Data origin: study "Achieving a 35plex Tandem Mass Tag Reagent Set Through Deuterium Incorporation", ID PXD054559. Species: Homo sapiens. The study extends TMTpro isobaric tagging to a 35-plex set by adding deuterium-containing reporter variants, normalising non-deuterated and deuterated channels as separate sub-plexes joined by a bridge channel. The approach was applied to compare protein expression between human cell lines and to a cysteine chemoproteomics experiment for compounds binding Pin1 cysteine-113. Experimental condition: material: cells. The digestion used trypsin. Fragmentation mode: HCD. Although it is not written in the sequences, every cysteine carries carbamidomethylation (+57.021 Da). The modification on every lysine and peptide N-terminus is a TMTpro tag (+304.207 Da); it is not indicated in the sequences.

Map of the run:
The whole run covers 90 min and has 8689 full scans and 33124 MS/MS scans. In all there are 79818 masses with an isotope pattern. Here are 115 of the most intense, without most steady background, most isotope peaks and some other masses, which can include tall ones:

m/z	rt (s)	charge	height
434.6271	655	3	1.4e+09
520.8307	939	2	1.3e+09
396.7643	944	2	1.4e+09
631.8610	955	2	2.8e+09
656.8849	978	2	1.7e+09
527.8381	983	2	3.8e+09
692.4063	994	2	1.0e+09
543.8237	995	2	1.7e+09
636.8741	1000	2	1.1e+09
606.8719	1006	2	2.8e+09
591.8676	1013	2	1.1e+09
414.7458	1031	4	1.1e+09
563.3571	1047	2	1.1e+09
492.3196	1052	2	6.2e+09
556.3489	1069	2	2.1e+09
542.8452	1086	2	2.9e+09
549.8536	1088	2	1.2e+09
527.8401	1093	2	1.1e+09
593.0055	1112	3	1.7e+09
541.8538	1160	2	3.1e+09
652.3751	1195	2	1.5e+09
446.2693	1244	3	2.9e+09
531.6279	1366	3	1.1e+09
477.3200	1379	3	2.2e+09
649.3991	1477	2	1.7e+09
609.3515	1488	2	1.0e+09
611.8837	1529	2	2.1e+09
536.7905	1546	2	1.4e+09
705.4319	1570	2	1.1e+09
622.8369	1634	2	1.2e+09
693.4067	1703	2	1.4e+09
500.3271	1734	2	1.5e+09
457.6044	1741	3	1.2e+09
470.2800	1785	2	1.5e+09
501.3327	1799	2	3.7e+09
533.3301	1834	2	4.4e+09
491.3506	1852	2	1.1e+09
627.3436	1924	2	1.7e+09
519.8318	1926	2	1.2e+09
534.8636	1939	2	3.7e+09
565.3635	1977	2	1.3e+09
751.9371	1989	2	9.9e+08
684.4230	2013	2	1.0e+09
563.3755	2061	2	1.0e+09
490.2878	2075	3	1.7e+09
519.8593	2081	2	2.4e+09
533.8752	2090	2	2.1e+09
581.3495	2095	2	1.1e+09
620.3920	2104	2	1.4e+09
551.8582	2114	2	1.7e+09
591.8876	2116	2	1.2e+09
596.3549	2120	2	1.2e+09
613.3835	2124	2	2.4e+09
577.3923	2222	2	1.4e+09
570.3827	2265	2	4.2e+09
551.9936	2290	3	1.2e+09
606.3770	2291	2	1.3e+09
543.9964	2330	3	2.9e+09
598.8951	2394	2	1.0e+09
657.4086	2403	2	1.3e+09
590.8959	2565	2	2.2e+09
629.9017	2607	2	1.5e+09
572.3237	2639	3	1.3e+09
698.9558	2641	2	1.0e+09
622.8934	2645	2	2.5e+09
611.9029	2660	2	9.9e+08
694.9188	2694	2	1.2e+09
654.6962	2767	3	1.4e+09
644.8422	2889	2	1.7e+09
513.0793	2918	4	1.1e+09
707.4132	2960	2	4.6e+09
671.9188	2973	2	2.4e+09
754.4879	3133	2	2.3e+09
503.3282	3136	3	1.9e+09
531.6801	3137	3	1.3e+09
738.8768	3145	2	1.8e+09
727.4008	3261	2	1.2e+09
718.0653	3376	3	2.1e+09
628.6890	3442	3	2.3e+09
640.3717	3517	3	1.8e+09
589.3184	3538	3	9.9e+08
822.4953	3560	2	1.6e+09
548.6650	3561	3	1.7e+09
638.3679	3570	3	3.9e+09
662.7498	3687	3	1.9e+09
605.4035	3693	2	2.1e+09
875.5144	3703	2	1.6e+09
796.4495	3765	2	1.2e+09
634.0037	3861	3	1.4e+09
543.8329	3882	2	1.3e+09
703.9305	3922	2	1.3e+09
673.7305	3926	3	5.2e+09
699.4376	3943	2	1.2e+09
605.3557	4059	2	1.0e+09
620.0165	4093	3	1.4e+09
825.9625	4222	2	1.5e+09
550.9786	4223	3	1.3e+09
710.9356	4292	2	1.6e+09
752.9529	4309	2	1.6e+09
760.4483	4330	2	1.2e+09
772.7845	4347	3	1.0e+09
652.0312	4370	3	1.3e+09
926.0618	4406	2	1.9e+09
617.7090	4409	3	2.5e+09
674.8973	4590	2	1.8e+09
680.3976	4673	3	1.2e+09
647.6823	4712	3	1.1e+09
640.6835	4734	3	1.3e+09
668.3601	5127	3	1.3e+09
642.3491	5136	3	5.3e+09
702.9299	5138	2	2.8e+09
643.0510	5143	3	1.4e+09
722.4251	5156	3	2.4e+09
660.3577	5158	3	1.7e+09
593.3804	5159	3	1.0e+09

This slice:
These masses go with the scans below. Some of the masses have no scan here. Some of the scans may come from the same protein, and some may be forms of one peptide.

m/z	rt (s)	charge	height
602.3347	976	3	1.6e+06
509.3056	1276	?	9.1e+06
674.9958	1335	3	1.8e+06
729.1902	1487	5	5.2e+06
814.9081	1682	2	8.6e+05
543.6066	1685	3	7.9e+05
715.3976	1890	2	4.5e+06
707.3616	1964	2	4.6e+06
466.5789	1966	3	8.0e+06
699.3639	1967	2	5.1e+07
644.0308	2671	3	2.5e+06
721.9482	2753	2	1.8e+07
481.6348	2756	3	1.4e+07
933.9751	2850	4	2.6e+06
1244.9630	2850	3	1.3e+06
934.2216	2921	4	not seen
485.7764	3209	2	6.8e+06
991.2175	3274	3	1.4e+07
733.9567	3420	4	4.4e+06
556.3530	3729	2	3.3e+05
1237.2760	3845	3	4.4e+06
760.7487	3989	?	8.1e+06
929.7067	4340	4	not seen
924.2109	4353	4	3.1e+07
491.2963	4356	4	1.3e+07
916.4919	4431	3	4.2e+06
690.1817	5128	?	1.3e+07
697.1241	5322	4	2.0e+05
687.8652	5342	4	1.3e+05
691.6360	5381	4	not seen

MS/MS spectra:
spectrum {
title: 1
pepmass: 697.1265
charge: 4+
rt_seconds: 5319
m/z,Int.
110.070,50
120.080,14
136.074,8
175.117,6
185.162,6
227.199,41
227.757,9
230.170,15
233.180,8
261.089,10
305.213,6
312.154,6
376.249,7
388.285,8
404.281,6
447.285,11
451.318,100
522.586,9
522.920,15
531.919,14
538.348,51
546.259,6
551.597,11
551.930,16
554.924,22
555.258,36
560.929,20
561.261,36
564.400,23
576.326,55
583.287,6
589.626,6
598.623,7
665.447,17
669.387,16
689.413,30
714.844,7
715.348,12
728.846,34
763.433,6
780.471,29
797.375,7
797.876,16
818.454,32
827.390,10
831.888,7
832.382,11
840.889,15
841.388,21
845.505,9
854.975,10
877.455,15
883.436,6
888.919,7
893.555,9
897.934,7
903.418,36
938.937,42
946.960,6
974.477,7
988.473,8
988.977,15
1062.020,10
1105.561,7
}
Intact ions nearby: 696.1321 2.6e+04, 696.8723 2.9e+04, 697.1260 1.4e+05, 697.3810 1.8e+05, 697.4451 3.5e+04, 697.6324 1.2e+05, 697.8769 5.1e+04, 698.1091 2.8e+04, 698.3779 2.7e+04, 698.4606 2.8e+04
Best candidate: AAELEMELNEHSLVIDTLK and a sodium ion in place of a proton (+21.982 Da), position not fixed by the fragments
Estimated confidence: very likely
From: Prefoldin subunit 2 (PFDN2, Q9UHV9)
Fragment assignments:
imm H 110.070
whole tag 305.213
b1 376.249
b2 447.285
y1 451.318
y2 564.400
b3 576.326
y3 665.447
b4 689.413
y4 780.471
b11++ 797.375
b5 818.454
b12-H2O++ 831.888
b12-NH3++ 832.382
b12++ 840.889
b12++ isotope 841.388
b13-NH3++ 888.919
y5 893.555
b14++ 946.960

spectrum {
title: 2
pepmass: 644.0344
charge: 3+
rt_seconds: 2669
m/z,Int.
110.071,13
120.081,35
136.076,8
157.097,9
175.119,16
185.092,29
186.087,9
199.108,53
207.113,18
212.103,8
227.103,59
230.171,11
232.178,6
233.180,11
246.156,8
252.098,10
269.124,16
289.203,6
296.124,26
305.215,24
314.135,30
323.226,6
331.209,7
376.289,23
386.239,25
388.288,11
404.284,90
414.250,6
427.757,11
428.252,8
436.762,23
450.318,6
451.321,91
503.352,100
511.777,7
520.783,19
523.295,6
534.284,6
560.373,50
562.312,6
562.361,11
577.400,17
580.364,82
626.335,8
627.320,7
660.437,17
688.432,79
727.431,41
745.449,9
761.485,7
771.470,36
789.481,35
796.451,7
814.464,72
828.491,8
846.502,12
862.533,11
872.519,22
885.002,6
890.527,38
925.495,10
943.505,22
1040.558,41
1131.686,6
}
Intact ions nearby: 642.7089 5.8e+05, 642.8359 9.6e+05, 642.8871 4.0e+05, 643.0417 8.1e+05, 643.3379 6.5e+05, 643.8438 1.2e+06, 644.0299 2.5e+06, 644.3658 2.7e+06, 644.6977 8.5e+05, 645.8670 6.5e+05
Best candidate: VVGQTTPESFEK
Estimated confidence: near certain
From: A-kinase anchor protein 12 (AKAP12, Q02952)
Fragment assignments:
imm F 120.081
internal VG 157.097
internal GQ 186.087
internal TP 199.108
internal PE 227.103
internal PES-H2O 296.124
whole tag 305.215
internal PES 314.135
a1 376.289
b1 404.284
y1 451.321
b2 503.352
y6-H2O++ 511.777
y6++ 520.783
b3 560.373
y2 580.364
a4 660.437
b4 688.432
y3 727.431
a5 761.485
b5-H2O 771.470
b5 789.481
y4-H2O 796.451
y4 814.464
a6 862.533
b6-H2O 872.519
b6 890.527
y5-H2O 925.495
y5 943.505
y6 1040.558

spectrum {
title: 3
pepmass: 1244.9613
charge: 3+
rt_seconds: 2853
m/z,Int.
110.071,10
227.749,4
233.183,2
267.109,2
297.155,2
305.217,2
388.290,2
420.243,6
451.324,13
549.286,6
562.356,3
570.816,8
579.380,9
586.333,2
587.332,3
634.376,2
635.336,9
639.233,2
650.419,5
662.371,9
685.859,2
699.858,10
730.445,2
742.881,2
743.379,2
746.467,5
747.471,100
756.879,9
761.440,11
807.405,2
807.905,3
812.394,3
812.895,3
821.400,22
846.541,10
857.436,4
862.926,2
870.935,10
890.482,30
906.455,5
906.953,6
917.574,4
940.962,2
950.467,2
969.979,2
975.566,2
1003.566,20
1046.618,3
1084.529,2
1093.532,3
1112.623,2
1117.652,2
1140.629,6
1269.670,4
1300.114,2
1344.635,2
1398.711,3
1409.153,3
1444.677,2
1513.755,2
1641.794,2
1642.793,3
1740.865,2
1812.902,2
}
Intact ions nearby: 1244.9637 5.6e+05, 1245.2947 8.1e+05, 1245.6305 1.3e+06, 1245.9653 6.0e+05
Best candidate: DEIVEIHEENEVASGTQSGGTEAEAVPAQK
Estimated confidence: near certain
From: A-kinase anchor protein 12 (AKAP12, Q02952)
Fragment assignments:
imm H 110.071
internal HE 267.109
internal PAQ 297.155
whole tag 305.217
b1 420.243
y1 451.324
b2 549.286
y2-NH3 562.356
b7++ 570.816
y2 579.380
a3 634.376
b8++ 635.336
y3 650.419
b3 662.371
b9++ 699.858
y4-NH3 730.445
y4 747.471
b10++ 756.879
b4 761.440
b11-H2O++ 812.394
b11-NH3++ 812.895
b11++ 821.400
y5 846.541
b12++ 870.935
b5 890.482
b13++ 906.455
b13++ isotope 906.953
y6 917.574
b14-H2O++ 940.962
b15-NH3++ 969.979
a6 975.566
b6 1003.566
y7 1046.618
b17-NH3++ 1084.529
a7 1112.623
y8 1117.652
b7 1140.629
b8 1269.670
b22-NH3++ 1300.114
b9 1398.711
b11 1641.794
b11 isotope 1642.793
b12 1740.865

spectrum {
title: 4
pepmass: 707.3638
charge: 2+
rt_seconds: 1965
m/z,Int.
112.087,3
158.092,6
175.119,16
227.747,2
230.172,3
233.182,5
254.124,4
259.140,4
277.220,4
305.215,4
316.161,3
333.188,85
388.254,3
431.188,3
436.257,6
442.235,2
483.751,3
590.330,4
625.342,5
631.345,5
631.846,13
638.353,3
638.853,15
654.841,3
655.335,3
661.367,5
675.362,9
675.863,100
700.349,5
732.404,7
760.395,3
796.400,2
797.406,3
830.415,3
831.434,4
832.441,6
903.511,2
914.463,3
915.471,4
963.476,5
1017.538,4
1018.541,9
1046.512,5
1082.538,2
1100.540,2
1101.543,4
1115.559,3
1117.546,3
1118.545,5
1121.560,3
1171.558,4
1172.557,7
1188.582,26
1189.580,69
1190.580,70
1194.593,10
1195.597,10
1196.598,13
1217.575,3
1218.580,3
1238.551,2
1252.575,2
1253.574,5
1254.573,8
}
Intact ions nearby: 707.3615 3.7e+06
Best candidate: MM(+15.99)AAAVADGTR
Estimated confidence: very likely
Also possible: M(+15.99)MAAAVADGTR (long shot)
From: A-kinase anchor protein 12 (AKAP12, Q02952)
Fragment assignments (first sequence):
imm R-NH3 112.087
y1-NH3 158.092
y1 175.119
y2-NH3 259.140
whole tag 305.215
y3-NH3 316.161
y3 333.188
y4-NH3 431.188
b1 436.257
b3-CH4SO 590.330
b4-CH4SO 661.367
p-CH4SO++ 675.362
b5-CH4SO 732.404
y8 760.395
b5 796.400
y9 831.434
y10-CH4SO 914.463
b8-CH4SO 1017.538

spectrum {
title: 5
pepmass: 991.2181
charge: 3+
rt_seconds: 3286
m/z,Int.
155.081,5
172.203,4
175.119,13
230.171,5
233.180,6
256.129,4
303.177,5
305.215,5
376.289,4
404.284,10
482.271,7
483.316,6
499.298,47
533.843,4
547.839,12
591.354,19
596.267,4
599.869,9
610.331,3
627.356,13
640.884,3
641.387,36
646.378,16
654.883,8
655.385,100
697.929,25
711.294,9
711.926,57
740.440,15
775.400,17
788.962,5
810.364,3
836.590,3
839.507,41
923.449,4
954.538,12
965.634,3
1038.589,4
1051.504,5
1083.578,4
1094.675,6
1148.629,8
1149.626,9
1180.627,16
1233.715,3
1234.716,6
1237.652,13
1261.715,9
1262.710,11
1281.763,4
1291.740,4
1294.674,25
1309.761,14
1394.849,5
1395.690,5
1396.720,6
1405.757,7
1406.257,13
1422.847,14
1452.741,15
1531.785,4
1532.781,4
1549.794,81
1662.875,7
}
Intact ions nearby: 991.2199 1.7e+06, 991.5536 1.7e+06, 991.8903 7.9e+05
Best candidate: VKEESQLPGTGGPEDVLQPVQR
Estimated confidence: near certain
From: A-kinase anchor protein 12 (AKAP12, Q02952)
Fragment assignments:
internal PG 155.081
y1 175.119
internal PGT 256.129
y2 303.177
whole tag 305.215
a1 376.289
b1 404.284
y4-NH3 482.271
b3++ 483.316
y4 499.298
b4++ 547.839
b5++ 591.354
y5-NH3 610.331
y5 627.356
b6-H2O++ 646.378
b6++ 655.385
b7++ 711.926
y6 740.440
y15++ 775.400
b9++ 788.962
b2 836.590
y7 839.507
y8 954.538
b3 965.634
y9 1083.578
b4 1094.675
y10 1180.627
y11 1237.652
a6 1281.763
b6-H2O 1291.740
y12 1294.674
b6 1309.761
a7 1394.849
b7 1422.847
y14 1452.741
y15-H2O 1531.785
y15-NH3 1532.781
y15 1549.794
y16 1662.875

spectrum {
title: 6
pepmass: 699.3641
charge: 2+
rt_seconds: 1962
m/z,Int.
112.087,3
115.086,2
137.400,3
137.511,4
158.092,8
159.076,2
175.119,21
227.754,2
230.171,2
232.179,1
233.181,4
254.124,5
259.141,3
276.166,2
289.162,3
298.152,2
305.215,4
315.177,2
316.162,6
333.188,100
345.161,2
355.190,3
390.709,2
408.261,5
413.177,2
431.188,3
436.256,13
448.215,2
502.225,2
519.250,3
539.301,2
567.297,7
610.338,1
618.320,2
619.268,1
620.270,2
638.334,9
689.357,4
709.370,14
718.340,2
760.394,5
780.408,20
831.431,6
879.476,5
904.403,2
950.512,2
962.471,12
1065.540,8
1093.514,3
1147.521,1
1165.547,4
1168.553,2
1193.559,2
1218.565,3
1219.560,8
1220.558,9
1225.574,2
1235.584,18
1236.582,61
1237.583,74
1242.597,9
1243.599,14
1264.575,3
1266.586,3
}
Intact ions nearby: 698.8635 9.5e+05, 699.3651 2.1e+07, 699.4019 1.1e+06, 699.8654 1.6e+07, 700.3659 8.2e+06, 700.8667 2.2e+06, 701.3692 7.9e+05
Relative to scan 4, the neutral mass is about 16.00 Da lighter. The peaks in common include that scan's b1, y1, y3, y8 and y9. Shifted by that mass: scan 4's b5 to 780.408.
Best candidate: MMAAAVADGTR
Estimated confidence: near certain
From: A-kinase anchor protein 12 (AKAP12, Q02952)
Fragment assignments:
imm R-NH3 112.087
y1-NH3 158.092
internal GT 159.076
y1 175.119
y2-NH3 259.141
y2 276.166
whole tag 305.215
y3-H2O 315.177
y3-NH3 316.162
y3 333.188
internal MAAA 345.161
a1 408.261
y4-NH3 431.188
b1 436.256
y4 448.215
y5-NH3 502.225
y5 519.250
a2 539.301
b2 567.297
a3 610.338
y6 618.320
b3 638.334
y7 689.357
b4 709.370
y8 760.394
b5 780.408
y9 831.431
b6 879.476
b7 950.512
y10 962.471
b8 1065.540

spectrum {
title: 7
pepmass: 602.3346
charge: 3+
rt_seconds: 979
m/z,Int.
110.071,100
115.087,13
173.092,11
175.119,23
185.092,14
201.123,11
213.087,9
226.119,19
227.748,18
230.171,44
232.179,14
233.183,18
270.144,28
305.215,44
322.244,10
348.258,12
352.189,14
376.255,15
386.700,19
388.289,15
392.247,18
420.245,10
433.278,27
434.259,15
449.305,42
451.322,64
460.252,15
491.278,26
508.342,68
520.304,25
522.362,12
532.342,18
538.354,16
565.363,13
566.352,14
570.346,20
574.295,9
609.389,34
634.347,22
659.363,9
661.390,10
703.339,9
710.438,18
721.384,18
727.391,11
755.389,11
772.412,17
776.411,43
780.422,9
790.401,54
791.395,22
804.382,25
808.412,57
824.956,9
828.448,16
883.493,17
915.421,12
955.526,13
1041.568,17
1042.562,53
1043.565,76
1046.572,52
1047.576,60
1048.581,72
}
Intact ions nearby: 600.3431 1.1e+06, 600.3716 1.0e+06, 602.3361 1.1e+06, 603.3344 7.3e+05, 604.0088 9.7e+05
Best candidate: SQNSSISSTTGK
Estimated confidence: near certain
From: Stonin-2 (STON2, Q8WXE9)
Fragment assignments:
whole tag 305.215
b1 392.247
y1 451.322
y2 508.342
b2 520.304
y3 609.389
b3 634.347
y4 710.438
b4 721.384
a5 780.422
b5-H2O 790.401
b5-NH3 791.395
b5 808.412

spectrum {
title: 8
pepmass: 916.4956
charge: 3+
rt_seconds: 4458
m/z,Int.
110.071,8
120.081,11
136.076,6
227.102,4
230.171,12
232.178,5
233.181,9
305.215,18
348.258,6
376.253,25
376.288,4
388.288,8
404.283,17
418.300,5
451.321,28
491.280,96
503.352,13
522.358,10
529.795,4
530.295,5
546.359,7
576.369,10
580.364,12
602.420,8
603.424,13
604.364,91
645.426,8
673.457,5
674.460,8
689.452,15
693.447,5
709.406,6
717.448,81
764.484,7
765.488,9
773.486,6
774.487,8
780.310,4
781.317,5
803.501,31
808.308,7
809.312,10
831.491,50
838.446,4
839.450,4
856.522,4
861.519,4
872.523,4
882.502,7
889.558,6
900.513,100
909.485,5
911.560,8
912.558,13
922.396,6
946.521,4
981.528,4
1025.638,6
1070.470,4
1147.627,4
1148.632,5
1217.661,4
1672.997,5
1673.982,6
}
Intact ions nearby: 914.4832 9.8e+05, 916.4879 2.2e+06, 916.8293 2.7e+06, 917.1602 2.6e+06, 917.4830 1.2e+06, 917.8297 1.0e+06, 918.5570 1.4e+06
Best candidate: IQVQSSEASFTLTAAAEEEK
Estimated confidence: very likely
From: A-kinase anchor protein 12 (AKAP12, Q02952)
Fragment assignments:
imm F 120.081
whole tag 305.215
b1 418.300
y1 451.321
b2 546.359
y2 580.364
b3 645.426
y3 709.406
b4 773.486
y4 838.446
y4 isotope 839.450
y5 909.485
b8 1147.627
b8 isotope 1148.632

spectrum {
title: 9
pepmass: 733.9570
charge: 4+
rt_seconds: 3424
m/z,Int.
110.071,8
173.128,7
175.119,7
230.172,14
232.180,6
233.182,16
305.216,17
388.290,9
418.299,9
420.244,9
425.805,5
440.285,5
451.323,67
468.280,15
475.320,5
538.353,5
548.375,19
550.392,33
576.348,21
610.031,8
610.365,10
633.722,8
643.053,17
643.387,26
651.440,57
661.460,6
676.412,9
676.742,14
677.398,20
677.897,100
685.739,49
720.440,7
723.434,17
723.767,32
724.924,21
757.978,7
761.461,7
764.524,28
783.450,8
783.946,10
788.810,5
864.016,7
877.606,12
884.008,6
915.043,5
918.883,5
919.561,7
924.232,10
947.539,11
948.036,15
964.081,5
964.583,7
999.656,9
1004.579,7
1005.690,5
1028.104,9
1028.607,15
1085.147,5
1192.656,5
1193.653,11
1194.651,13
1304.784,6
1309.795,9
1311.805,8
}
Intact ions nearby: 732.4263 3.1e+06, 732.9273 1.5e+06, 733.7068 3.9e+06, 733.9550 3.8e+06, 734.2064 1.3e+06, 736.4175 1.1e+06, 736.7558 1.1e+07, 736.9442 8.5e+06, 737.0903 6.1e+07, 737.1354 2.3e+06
Best candidate: DKTEKPDTVQLLTVK at M+1
Estimated confidence: near certain
From: A-kinase anchor protein 12 (AKAP12, Q02952)
Fragment assignments:
whole tag 305.216
b1 420.244
y1 451.323
y2 550.392
b7+++ 576.348
b8+++ 610.031
b8+++ isotope 610.365
b9+++ 643.053
b9+++ isotope 643.387
y3 651.440
b10+++ 685.739
b11+++ 723.434
b11+++ isotope 723.767
b5++ 757.978
y4 764.524
b7++ 864.016
y5 877.606
b9++ 964.081
b9++ isotope 964.583
b10++ 1028.104
b10++ isotope 1028.607

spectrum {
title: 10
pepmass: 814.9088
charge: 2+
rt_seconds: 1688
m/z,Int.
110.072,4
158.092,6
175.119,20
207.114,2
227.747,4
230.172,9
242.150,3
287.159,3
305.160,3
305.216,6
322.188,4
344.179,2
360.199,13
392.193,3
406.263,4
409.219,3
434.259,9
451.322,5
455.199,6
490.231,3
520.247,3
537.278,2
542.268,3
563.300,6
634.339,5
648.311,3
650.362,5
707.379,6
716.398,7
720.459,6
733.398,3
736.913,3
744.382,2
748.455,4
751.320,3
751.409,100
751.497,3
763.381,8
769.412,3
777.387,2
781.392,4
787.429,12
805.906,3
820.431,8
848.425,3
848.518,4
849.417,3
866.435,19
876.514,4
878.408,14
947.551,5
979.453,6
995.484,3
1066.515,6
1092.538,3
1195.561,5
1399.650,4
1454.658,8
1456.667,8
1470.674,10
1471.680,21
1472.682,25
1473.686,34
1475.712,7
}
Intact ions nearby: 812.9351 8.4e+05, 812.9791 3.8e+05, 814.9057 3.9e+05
Best candidate: EEAEN(+0.98)TLQSFR
Estimated confidence: near certain
From: Vimentin (VIM, P08670)
Fragment assignments:
y1-NH3 158.092
y1 175.119
internal LQ 242.150
y2-NH3 305.160
whole tag 305.216
y2 322.188
y3-NH3 392.193
a1 406.263
y3 409.219
b1 434.259
y4-NH3 520.247
y4 537.278
b2 563.300
b3 634.339
y5 650.362
y6-H2O 733.398
y6 751.409
b4 763.381
p-H2O++ 805.906
y7-H2O 848.425
y7-NH3 849.417
y7 866.435
b5 878.408
b6 979.453
y8 995.484
y9 1066.515
b7 1092.538
y10 1195.561

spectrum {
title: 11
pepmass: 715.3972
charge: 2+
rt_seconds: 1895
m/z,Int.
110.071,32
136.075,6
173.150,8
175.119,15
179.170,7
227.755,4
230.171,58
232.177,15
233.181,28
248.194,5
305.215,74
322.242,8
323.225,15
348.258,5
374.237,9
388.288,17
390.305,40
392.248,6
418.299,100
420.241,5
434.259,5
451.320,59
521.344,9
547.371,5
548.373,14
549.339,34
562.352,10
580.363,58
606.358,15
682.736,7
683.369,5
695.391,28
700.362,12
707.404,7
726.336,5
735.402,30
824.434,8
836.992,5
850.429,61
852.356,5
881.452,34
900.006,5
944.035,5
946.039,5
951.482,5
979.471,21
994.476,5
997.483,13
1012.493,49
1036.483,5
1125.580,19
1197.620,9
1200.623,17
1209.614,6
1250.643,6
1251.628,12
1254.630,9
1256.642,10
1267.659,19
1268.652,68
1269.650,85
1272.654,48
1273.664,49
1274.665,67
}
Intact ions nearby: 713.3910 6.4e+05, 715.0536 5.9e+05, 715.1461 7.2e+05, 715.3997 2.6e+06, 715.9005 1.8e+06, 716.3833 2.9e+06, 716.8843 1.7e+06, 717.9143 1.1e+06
Best candidate: LMGEDEK
Estimated confidence: near certain
From: Prefoldin subunit 2 (PFDN2, Q9UHV9)
Fragment assignments:
whole tag 305.215
a1 390.305
b1 418.299
y1 451.320
a2 521.344
b2 549.339
y2-H2O 562.352
y2 580.363
b3 606.358
y3 695.391
a4 707.404
b4 735.402
y4 824.434
b5 850.429
y5 881.452
a6 951.482
b6 979.471
y6-H2O 994.476
y6 1012.493

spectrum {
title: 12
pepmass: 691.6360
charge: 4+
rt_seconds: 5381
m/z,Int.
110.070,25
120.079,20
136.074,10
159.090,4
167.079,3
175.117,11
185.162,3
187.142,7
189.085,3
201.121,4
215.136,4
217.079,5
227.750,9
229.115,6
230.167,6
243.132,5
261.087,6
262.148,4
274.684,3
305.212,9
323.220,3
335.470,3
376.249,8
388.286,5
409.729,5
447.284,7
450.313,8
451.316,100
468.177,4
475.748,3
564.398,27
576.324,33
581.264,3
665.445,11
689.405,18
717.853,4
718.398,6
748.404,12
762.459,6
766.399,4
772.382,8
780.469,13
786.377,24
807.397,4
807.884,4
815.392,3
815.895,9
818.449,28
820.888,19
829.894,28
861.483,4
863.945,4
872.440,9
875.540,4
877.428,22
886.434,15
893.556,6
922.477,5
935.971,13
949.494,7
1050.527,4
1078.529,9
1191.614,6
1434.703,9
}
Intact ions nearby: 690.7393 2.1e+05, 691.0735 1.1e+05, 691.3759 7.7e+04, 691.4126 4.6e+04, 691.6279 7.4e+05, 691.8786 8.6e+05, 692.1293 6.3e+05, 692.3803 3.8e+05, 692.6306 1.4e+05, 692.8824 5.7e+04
Against scan 1, the neutral mass is about 21.96 Da lighter. Recurring here: that scan's b3, b4, b5, y1, y2, y3, y4 and y5. Shifted by that mass, divided by the ion's charge: scan 1's b11++ to 786.377, b12++ to 829.894, b14++ to 935.971.
Best candidate: AAELEMELNEHSLVIDTLK
Estimated confidence: near certain
From: Prefoldin subunit 2 (PFDN2, Q9UHV9)
Fragment assignments:
imm H 110.070
internal TL-CO 187.142
internal DT-CO 189.085
internal SL 201.121
internal TL 215.136
internal DT 217.079
internal ID 229.115
internal EL 243.132
internal EM 261.087
whole tag 305.212
b1 376.249
b2 447.284
y1 451.316
internal NEHS 468.177
y2 564.398
b3 576.324
y3 665.445
b4 689.405
y4-H2O 762.459
y4 780.469
b11++ 786.377
b5 818.449
b12-H2O++ 820.888
b12++ 829.894
y5-H2O 875.540
b13-H2O++ 877.428
b13++ 886.434
y5 893.556
b14++ 935.971
b6 949.494
b7 1078.529
b8 1191.614
b10 1434.703

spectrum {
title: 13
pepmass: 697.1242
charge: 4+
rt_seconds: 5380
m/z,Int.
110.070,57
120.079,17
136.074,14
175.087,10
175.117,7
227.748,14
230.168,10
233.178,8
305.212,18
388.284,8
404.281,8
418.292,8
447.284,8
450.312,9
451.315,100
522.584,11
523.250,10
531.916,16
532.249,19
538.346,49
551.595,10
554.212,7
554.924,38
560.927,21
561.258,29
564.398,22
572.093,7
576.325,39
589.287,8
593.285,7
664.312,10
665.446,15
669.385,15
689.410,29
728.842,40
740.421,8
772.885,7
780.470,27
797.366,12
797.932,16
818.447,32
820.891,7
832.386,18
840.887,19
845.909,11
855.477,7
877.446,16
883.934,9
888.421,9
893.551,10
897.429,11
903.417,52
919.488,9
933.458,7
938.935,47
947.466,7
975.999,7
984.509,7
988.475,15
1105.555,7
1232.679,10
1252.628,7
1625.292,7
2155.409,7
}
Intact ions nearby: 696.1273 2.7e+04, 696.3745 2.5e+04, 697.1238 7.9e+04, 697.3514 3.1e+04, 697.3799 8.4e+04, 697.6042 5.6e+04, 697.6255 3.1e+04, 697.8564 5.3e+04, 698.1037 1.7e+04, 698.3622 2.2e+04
The same precursor as scan 1. A modification may sit on another residue here, which would move the fragments between the two sites. Shared peaks include scan 1's b5, b11++, b12++, y1, y2, y3, y4 and y5.
Best candidate: AAELEMELNEHSLVIDTLK, carrying a sodium ion in place of a proton (+21.982 Da) at an undetermined site
Estimated confidence: very likely
From: Prefoldin subunit 2 (PFDN2, Q9UHV9)
Fragment assignments:
imm H 110.070
whole tag 305.212
b2 447.284
y1 451.315
y2 564.398
b3 576.325
y3 665.446
b4 689.410
y4 780.470
b11++ 797.366
y11++ 797.932
b5 818.447
b12++ 840.887
b13-H2O++ 888.421
y5 893.551
b13++ 897.429
y14-NH3++ 975.999
y14++ 984.509

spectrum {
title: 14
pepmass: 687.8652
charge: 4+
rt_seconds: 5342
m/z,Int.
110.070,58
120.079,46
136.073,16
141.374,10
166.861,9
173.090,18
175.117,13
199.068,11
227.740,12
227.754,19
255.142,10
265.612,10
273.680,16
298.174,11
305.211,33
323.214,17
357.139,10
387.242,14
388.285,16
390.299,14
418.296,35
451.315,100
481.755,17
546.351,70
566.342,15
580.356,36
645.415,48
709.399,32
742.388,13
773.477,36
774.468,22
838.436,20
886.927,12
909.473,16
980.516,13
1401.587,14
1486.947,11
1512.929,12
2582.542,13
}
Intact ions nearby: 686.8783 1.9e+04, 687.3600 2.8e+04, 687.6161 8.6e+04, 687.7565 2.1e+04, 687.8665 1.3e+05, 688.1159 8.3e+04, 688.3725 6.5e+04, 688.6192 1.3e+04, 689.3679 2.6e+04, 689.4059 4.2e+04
Best candidate: IQVQSSEASFTLTAAAEEEK at M+1
Estimated confidence: likely
Also possible: IQVQ(+0.98)SSEASFTLTAAAEEEK (long shot)
From: A-kinase anchor protein 12 (AKAP12, Q02952)
Fragment assignments (first sequence):
imm F 120.079
internal TA 173.090
whole tag 305.211
a1 390.299
b1 418.296
y1 451.315
y6-H2O++ 481.755
b2 546.351
y2 580.356
b3 645.415
y3 709.399
b4 773.477
y4 838.436
y5 909.473
y6 980.516

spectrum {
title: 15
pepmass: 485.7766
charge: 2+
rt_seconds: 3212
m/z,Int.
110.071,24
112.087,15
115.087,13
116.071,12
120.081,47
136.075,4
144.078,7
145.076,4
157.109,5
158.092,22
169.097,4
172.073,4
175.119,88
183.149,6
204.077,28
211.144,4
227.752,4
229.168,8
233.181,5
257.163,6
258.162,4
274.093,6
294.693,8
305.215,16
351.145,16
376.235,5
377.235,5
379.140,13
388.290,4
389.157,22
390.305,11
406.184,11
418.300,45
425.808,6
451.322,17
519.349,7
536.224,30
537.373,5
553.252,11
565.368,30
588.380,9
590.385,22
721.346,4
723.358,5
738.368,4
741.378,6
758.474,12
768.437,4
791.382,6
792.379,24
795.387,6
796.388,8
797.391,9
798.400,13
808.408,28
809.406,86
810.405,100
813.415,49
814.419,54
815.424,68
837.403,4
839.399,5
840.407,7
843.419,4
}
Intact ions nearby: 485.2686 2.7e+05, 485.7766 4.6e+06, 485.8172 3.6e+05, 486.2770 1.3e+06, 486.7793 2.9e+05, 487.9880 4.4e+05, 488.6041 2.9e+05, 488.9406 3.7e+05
Best candidate: no peptide assigned

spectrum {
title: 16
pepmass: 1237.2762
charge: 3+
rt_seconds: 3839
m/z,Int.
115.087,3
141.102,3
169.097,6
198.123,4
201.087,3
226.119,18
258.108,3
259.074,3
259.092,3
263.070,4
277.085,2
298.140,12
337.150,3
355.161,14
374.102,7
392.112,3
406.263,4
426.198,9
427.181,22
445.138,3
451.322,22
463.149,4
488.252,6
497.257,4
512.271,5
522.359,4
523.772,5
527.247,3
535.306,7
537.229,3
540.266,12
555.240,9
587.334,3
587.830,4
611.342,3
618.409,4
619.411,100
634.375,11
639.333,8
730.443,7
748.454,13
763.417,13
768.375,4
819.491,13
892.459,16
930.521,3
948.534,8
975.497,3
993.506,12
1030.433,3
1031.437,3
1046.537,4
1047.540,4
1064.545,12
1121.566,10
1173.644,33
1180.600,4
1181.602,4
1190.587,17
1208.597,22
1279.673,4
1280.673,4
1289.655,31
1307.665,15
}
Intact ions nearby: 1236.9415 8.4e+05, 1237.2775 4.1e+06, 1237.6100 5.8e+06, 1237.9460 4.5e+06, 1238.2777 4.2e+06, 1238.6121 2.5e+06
Best candidate: TEVEETAGSVPAEELVEM(+15.99)DAEPQEAEPAK
Estimated confidence: near certain
From: A-kinase anchor protein 12 (AKAP12, Q02952)
Fragment assignments:
internal PA-CO 141.102
internal PA 169.097
internal PQ-CO 198.123
internal AE 201.087
internal PQ 226.119
internal QE 258.108
internal EM(+15.99)-H2O 259.074
internal EE 259.092
internal M(+15.99)D 263.070
internal EM(+15.99) 277.085
internal PAE 298.140
internal EPQ-H2O 337.150
internal EPQ 355.161
internal EM(+15.99)D-H2O 374.102
internal EM(+15.99)D 392.112
b1 406.263
internal AEPQ 426.198
internal PAEE 427.181
y1 451.322
internal EM(+15.99)DA 463.149
y2 522.359
b2 535.306
internal PAEEL 540.266
internal PQEAE 555.240
y3 619.411
b3 634.375
internal PAEELV 639.333
y4-H2O 730.443
y4 748.454
b4 763.417
y5 819.491
b5 892.459
y6-H2O 930.521
y6 948.534
b6-H2O 975.497
b6 993.506
b7-H2O 1046.537
b7-H2O isotope 1047.540
b7 1064.545
b8 1121.566
y8 1173.644
a9 1180.600
a9 isotope 1181.602
b9-H2O 1190.587
b9 1208.597
a10 1279.673
a10 isotope 1280.673
b10-H2O 1289.655
b10 1307.665

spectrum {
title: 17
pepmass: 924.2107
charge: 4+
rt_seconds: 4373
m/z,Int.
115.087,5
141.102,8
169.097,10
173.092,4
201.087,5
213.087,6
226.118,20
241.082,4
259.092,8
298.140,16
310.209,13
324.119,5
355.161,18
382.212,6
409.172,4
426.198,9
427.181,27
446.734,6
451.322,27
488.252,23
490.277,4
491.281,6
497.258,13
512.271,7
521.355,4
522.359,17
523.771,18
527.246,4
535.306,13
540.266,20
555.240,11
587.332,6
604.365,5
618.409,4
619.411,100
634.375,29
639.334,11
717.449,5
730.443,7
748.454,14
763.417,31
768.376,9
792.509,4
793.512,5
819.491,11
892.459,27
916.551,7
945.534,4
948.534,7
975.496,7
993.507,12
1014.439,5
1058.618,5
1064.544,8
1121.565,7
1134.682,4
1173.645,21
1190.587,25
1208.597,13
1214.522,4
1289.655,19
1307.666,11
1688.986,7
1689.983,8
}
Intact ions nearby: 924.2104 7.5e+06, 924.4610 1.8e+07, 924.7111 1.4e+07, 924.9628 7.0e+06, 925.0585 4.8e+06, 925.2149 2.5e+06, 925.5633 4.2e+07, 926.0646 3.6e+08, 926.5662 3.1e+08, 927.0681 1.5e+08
Relative to scan 16, the neutral mass is about 15.99 Da lighter. The peaks in common include that scan's b10, y1, y2, y3, y4, y5, y6 and y8.
Best candidate: TEVEETAGSVPAEELVEMDAEPQEAEPAK
Estimated confidence: near certain
From: A-kinase anchor protein 12 (AKAP12, Q02952)
Fragment assignments:
internal PA-CO 141.102
internal PA 169.097
internal TA 173.092
internal AE 201.087
internal PQ 226.118
internal EE-H2O 241.082
internal EE 259.092
internal PAE 298.140
y3++ 310.209
internal EPQ 355.161
internal AEPQ 426.198
internal PAEE 427.181
y1 451.322
y2 522.359
b2 535.306
internal PAEEL 540.266
internal PQEAE 555.240
y8++ 587.332
y3 619.411
b3 634.375
internal PAEELV 639.334
y4-H2O 730.443
y4 748.454
b4 763.417
y5 819.491
b5 892.459
y6 948.534
b6-H2O 975.496
b6 993.507
b7 1064.544
b8 1121.565
y8 1173.645
b9-H2O 1190.587
b9 1208.597
b10-H2O 1289.655
b10 1307.666

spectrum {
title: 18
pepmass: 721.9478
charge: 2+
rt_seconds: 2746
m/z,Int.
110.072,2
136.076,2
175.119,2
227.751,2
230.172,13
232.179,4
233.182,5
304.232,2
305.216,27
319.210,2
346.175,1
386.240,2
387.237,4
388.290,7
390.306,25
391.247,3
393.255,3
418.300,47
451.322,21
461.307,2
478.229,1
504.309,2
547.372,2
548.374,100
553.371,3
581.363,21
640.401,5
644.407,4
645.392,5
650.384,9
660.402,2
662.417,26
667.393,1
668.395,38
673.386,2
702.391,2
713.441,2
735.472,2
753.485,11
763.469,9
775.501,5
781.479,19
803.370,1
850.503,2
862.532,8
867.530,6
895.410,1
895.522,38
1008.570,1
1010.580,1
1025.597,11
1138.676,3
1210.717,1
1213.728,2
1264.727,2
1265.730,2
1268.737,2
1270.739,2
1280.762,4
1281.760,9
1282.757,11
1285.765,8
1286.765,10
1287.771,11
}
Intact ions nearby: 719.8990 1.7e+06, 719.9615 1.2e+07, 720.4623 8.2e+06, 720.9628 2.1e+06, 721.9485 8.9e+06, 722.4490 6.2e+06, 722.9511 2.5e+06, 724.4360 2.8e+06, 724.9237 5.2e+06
Best candidate: IYSINPK
Estimated confidence: near certain
From: PH-interacting protein (PHIP, Q8WWQ0)
Fragment assignments:
imm Y 136.076
whole tag 305.216
a1 390.306
b1 418.300
y1 451.322
internal YSIN 478.229
y2 548.374
a2 553.371
b2 581.363
a3 640.401
y3-H2O 644.407
y3-NH3 645.392
b3-H2O 650.384
y3 662.417
b3 668.395
p-NH3++ 713.441
a4 753.485
b4-H2O 763.469
y4 775.501
b4 781.479
y5 862.532
a5 867.530
b5 895.522
y6-NH3 1008.570
y6 1025.597

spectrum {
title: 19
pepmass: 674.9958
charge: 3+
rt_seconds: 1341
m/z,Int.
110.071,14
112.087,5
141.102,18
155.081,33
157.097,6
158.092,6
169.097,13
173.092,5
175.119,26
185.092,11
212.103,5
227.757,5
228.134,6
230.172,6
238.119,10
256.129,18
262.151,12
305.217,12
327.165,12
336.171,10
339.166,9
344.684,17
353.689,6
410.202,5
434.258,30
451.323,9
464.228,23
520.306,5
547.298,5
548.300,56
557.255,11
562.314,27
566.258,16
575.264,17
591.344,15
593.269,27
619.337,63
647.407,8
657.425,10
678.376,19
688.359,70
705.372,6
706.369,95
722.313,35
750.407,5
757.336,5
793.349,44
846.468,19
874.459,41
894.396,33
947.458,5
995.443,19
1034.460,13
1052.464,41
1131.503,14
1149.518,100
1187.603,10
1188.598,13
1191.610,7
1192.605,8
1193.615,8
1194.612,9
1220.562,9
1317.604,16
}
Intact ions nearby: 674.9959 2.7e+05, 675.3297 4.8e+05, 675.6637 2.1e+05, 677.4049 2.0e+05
Best candidate: ENASPAPGTTAEEAMSR
Estimated confidence: near certain
From: Large proline-rich protein BAG6 (BAG6, P46379)
Fragment assignments:
imm R-NH3 112.087
internal PA-CO 141.102
internal PG 155.081
internal SP-CO 157.097
y1-NH3 158.092
internal PA 169.097
internal TA 173.092
y1 175.119
internal SP 185.092
internal ASP-H2O 238.119
internal ASP 256.129
y2 262.151
internal ASPA 327.165
b1 434.258
y4 464.228
a2 520.306
b2 548.300
internal PGTTAE 557.255
y11-H2O++ 566.258
y11++ 575.264
a3 591.344
y5 593.269
b3 619.337
a4 678.376
b4-H2O 688.359
b4 706.369
y6 722.313
y7 793.349
a6 846.468
b6 874.459
y8 894.396
y9 995.443
y10-H2O 1034.460
y10 1052.464
y11-H2O 1131.503
y11 1149.518
y12 1220.562
y13 1317.604

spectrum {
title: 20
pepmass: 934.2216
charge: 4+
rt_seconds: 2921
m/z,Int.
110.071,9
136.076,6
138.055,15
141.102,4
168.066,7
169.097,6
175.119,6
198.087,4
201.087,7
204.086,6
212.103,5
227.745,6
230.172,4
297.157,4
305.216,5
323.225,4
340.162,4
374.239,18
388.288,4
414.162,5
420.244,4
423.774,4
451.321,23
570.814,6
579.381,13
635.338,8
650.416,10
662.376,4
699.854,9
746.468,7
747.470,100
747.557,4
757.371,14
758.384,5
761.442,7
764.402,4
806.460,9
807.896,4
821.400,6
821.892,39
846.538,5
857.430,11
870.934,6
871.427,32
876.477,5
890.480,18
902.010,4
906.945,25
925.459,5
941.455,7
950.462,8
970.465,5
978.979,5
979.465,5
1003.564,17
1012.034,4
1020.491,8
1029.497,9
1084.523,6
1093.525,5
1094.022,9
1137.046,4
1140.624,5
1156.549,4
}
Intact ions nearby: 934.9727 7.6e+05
Relative to scan 3, the neutral mass is about 1.00 Da heavier. The peaks in common include scan 3's b7++, b8++, b9++, y1, y2, y3, y4 and y5. Shifted by that mass, divided by the ion's charge: scan 3's b10++ to 757.371, b11++ to 821.892, b12++ to 871.427, b13++ to 906.945.
Best candidate: DEIVEIHEEN(+0.98)EVASGTQSGGTEAEAVPAQK
Estimated confidence: near certain
From: A-kinase anchor protein 12 (AKAP12, Q02952)
Fragment assignments:
imm H 110.071
internal PA-CO 141.102
internal PA 169.097
internal EA 201.087
internal PAQ 297.157
whole tag 305.216
y4++ 374.239
b1 420.244
y5++ 423.774
y1 451.321
b7++ 570.814
y2 579.381
b8++ 635.338
y3 650.416
b9++ 699.854
y4 747.470
b10++ 757.371
b4 761.442
b11++ 821.892
y5 846.538
b12++ 871.427
b5 890.480
b13++ 906.945
b14-H2O++ 941.455
b14++ 950.462
b15-NH3++ 970.465
b15++ 978.979
b6 1003.564
b16-H2O++ 1020.491
b16++ 1029.497
b17-H2O++ 1084.523
b17++ 1093.525
b17++ isotope 1094.022
b18++ 1137.046
b7 1140.624
b19-H2O++ 1156.549

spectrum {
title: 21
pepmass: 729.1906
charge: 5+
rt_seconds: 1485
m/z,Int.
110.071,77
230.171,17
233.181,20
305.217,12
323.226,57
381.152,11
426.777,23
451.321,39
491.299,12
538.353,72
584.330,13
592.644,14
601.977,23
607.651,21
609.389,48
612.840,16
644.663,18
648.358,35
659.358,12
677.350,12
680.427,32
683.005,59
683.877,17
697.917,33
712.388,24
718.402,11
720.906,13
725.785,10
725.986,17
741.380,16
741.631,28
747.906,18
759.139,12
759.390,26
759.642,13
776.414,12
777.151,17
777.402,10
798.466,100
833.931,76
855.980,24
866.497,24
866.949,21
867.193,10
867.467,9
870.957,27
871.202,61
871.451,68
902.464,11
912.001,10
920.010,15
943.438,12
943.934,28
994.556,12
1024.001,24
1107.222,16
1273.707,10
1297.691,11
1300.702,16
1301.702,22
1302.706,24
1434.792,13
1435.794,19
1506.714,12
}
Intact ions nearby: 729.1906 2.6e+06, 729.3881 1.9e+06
Best candidate: KDEGEGAAGAGDHKDPSLGAGEAASK
Estimated confidence: very likely
From: A-kinase anchor protein 12 (AKAP12, Q02952)
Fragment assignments:
imm H 110.071
whole tag 305.217
internal AGDH 381.152
b2++ 426.777
y1 451.321
b3++ 491.299
y2 538.353
b5++ 584.330
b13+++ 601.977
y3 609.389
b6++ 612.840
b7++ 648.358
y4 680.427
b8++ 683.877
b9++ 712.388
p-NH3^5 725.785
p-NH3^5 isotope 725.986
b10++ 747.906
b11++ 776.414
b12++ 833.931
y6 866.497
b13++ 902.464
y8 994.556
y11-H2O 1273.707

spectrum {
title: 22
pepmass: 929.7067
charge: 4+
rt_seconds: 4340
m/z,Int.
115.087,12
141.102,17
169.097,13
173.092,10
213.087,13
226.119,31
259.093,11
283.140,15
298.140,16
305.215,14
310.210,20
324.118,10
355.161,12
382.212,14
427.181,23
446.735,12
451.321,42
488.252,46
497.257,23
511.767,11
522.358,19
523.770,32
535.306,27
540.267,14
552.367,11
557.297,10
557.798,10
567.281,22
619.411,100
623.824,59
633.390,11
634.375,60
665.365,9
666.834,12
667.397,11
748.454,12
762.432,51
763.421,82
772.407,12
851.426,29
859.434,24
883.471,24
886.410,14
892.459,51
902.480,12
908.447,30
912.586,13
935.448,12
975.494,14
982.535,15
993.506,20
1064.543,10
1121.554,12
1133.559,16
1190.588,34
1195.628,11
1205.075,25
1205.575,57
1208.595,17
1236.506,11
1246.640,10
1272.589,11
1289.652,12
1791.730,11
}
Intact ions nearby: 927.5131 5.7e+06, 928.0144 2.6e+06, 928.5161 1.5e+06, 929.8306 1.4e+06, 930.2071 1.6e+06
Compared with scan 17, this peptide measures about 21.98 Da heavier. Recurring here: scan 17's b6, b7, b9, y1, y2, y3, y3++ and y4.
Best candidate: TEVEETAGSVPAEELVEMDAEPQEAEPAK + a sodium ion in place of a proton (+21.982 Da) (site open)
Estimated confidence: very likely
From: A-kinase anchor protein 12 (AKAP12, Q02952)
Fragment assignments:
internal PAE 298.140
whole tag 305.215
y3++ 310.210
internal EPQ 355.161
internal PAEE 427.181
y1 451.321
y2 522.358
b2 535.306
internal PAEEL 540.267
y3 619.411
b3 634.375
y4 748.454
b4 763.421
b5 892.459
y14++ 935.448
b6-H2O 975.494
b6 993.506
b7 1064.543
b9-H2O 1190.588
y19++ 1205.075
y19++ isotope 1205.575
b9 1208.595
b10-H2O 1289.652

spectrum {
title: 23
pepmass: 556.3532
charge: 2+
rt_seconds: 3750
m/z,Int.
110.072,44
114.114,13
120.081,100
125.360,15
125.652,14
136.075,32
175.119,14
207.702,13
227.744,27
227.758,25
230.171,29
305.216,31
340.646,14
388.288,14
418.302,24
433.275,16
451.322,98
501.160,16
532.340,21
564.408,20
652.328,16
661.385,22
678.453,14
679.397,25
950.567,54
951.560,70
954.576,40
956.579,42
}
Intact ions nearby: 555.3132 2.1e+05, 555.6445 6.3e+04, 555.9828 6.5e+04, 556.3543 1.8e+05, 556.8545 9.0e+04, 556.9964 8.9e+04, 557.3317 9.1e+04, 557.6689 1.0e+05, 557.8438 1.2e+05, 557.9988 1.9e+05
Best candidate: unidentified

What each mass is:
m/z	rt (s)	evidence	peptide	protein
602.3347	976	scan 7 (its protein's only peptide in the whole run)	SQNSSISSTTGK	STON2 (rests on one peptide)
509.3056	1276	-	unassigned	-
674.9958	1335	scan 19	ENASPAPGTTAEEAMSR	BAG6
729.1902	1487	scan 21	KDEGEGAAGAGDHKDPSLGAGEAASK	AKAP12
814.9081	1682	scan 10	EEAEN(+0.98)TLQSFR	VIM
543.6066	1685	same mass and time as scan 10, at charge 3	EEAEN(+0.98)TLQSFR	VIM
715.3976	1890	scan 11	LMGEDEK	PFDN2
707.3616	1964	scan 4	MM(+15.99)AAAVADGTR (site uncertain)	AKAP12
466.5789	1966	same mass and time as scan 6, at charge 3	MMAAAVADGTR	AKAP12
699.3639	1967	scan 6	MMAAAVADGTR	AKAP12
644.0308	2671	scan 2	VVGQTTPESFEK	AKAP12
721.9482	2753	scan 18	IYSINPK	PHIP
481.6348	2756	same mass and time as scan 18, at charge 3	IYSINPK	PHIP
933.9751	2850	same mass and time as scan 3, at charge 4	DEIVEIHEENEVASGTQSGGTEAEAVPAQK	AKAP12
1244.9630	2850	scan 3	DEIVEIHEENEVASGTQSGGTEAEAVPAQK	AKAP12
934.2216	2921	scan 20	DEIVEIHEEN(+0.98)EVASGTQSGGTEAEAVPAQK	AKAP12
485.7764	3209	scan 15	unassigned	-
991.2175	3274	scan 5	VKEESQLPGTGGPEDVLQPVQR	AKAP12
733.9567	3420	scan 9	DKTEKPDTVQLLTVK at M+1	AKAP12
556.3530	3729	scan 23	unassigned	-
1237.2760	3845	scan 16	TEVEETAGSVPAEELVEM(+15.99)DAEPQEAEPAK	AKAP12
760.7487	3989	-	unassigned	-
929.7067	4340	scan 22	TEVEETAGSVPAEELVEMDAEPQEAEPAK with a sodium ion in place of a proton (+21.982 Da) (unlocalised)	AKAP12
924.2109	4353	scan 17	TEVEETAGSVPAEELVEMDAEPQEAEPAK	AKAP12
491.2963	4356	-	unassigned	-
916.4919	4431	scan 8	IQVQSSEASFTLTAAAEEEK	AKAP12
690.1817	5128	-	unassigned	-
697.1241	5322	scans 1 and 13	AAELEMELNEHSLVIDTLK with a sodium ion in place of a proton (+21.982 Da) (unlocalised)	PFDN2
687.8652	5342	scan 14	IQVQSSEASFTLTAAAEEEK at M+1 (uncertain)	AKAP12
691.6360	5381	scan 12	AAELEMELNEHSLVIDTLK	PFDN2

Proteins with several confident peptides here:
- Scans 1, 11, 12 and 13: 2 peptides of Prefoldin subunit 2 (PFDN2, Q9UHV9). These scans cover residues 44-62 and 126-132 of its 154 residues.
- Scans 2, 3, 4, 5, 6, 8, 9, 14, 16, 17, 20, 21 and 22: 8 peptides of A-kinase anchor protein 12 (AKAP12, Q02952). These scans cover residues 188-228, 433-461, 891-901, 1050-1071, 1111-1122, 1189-1218 and 1410-1429 of its 1782 residues.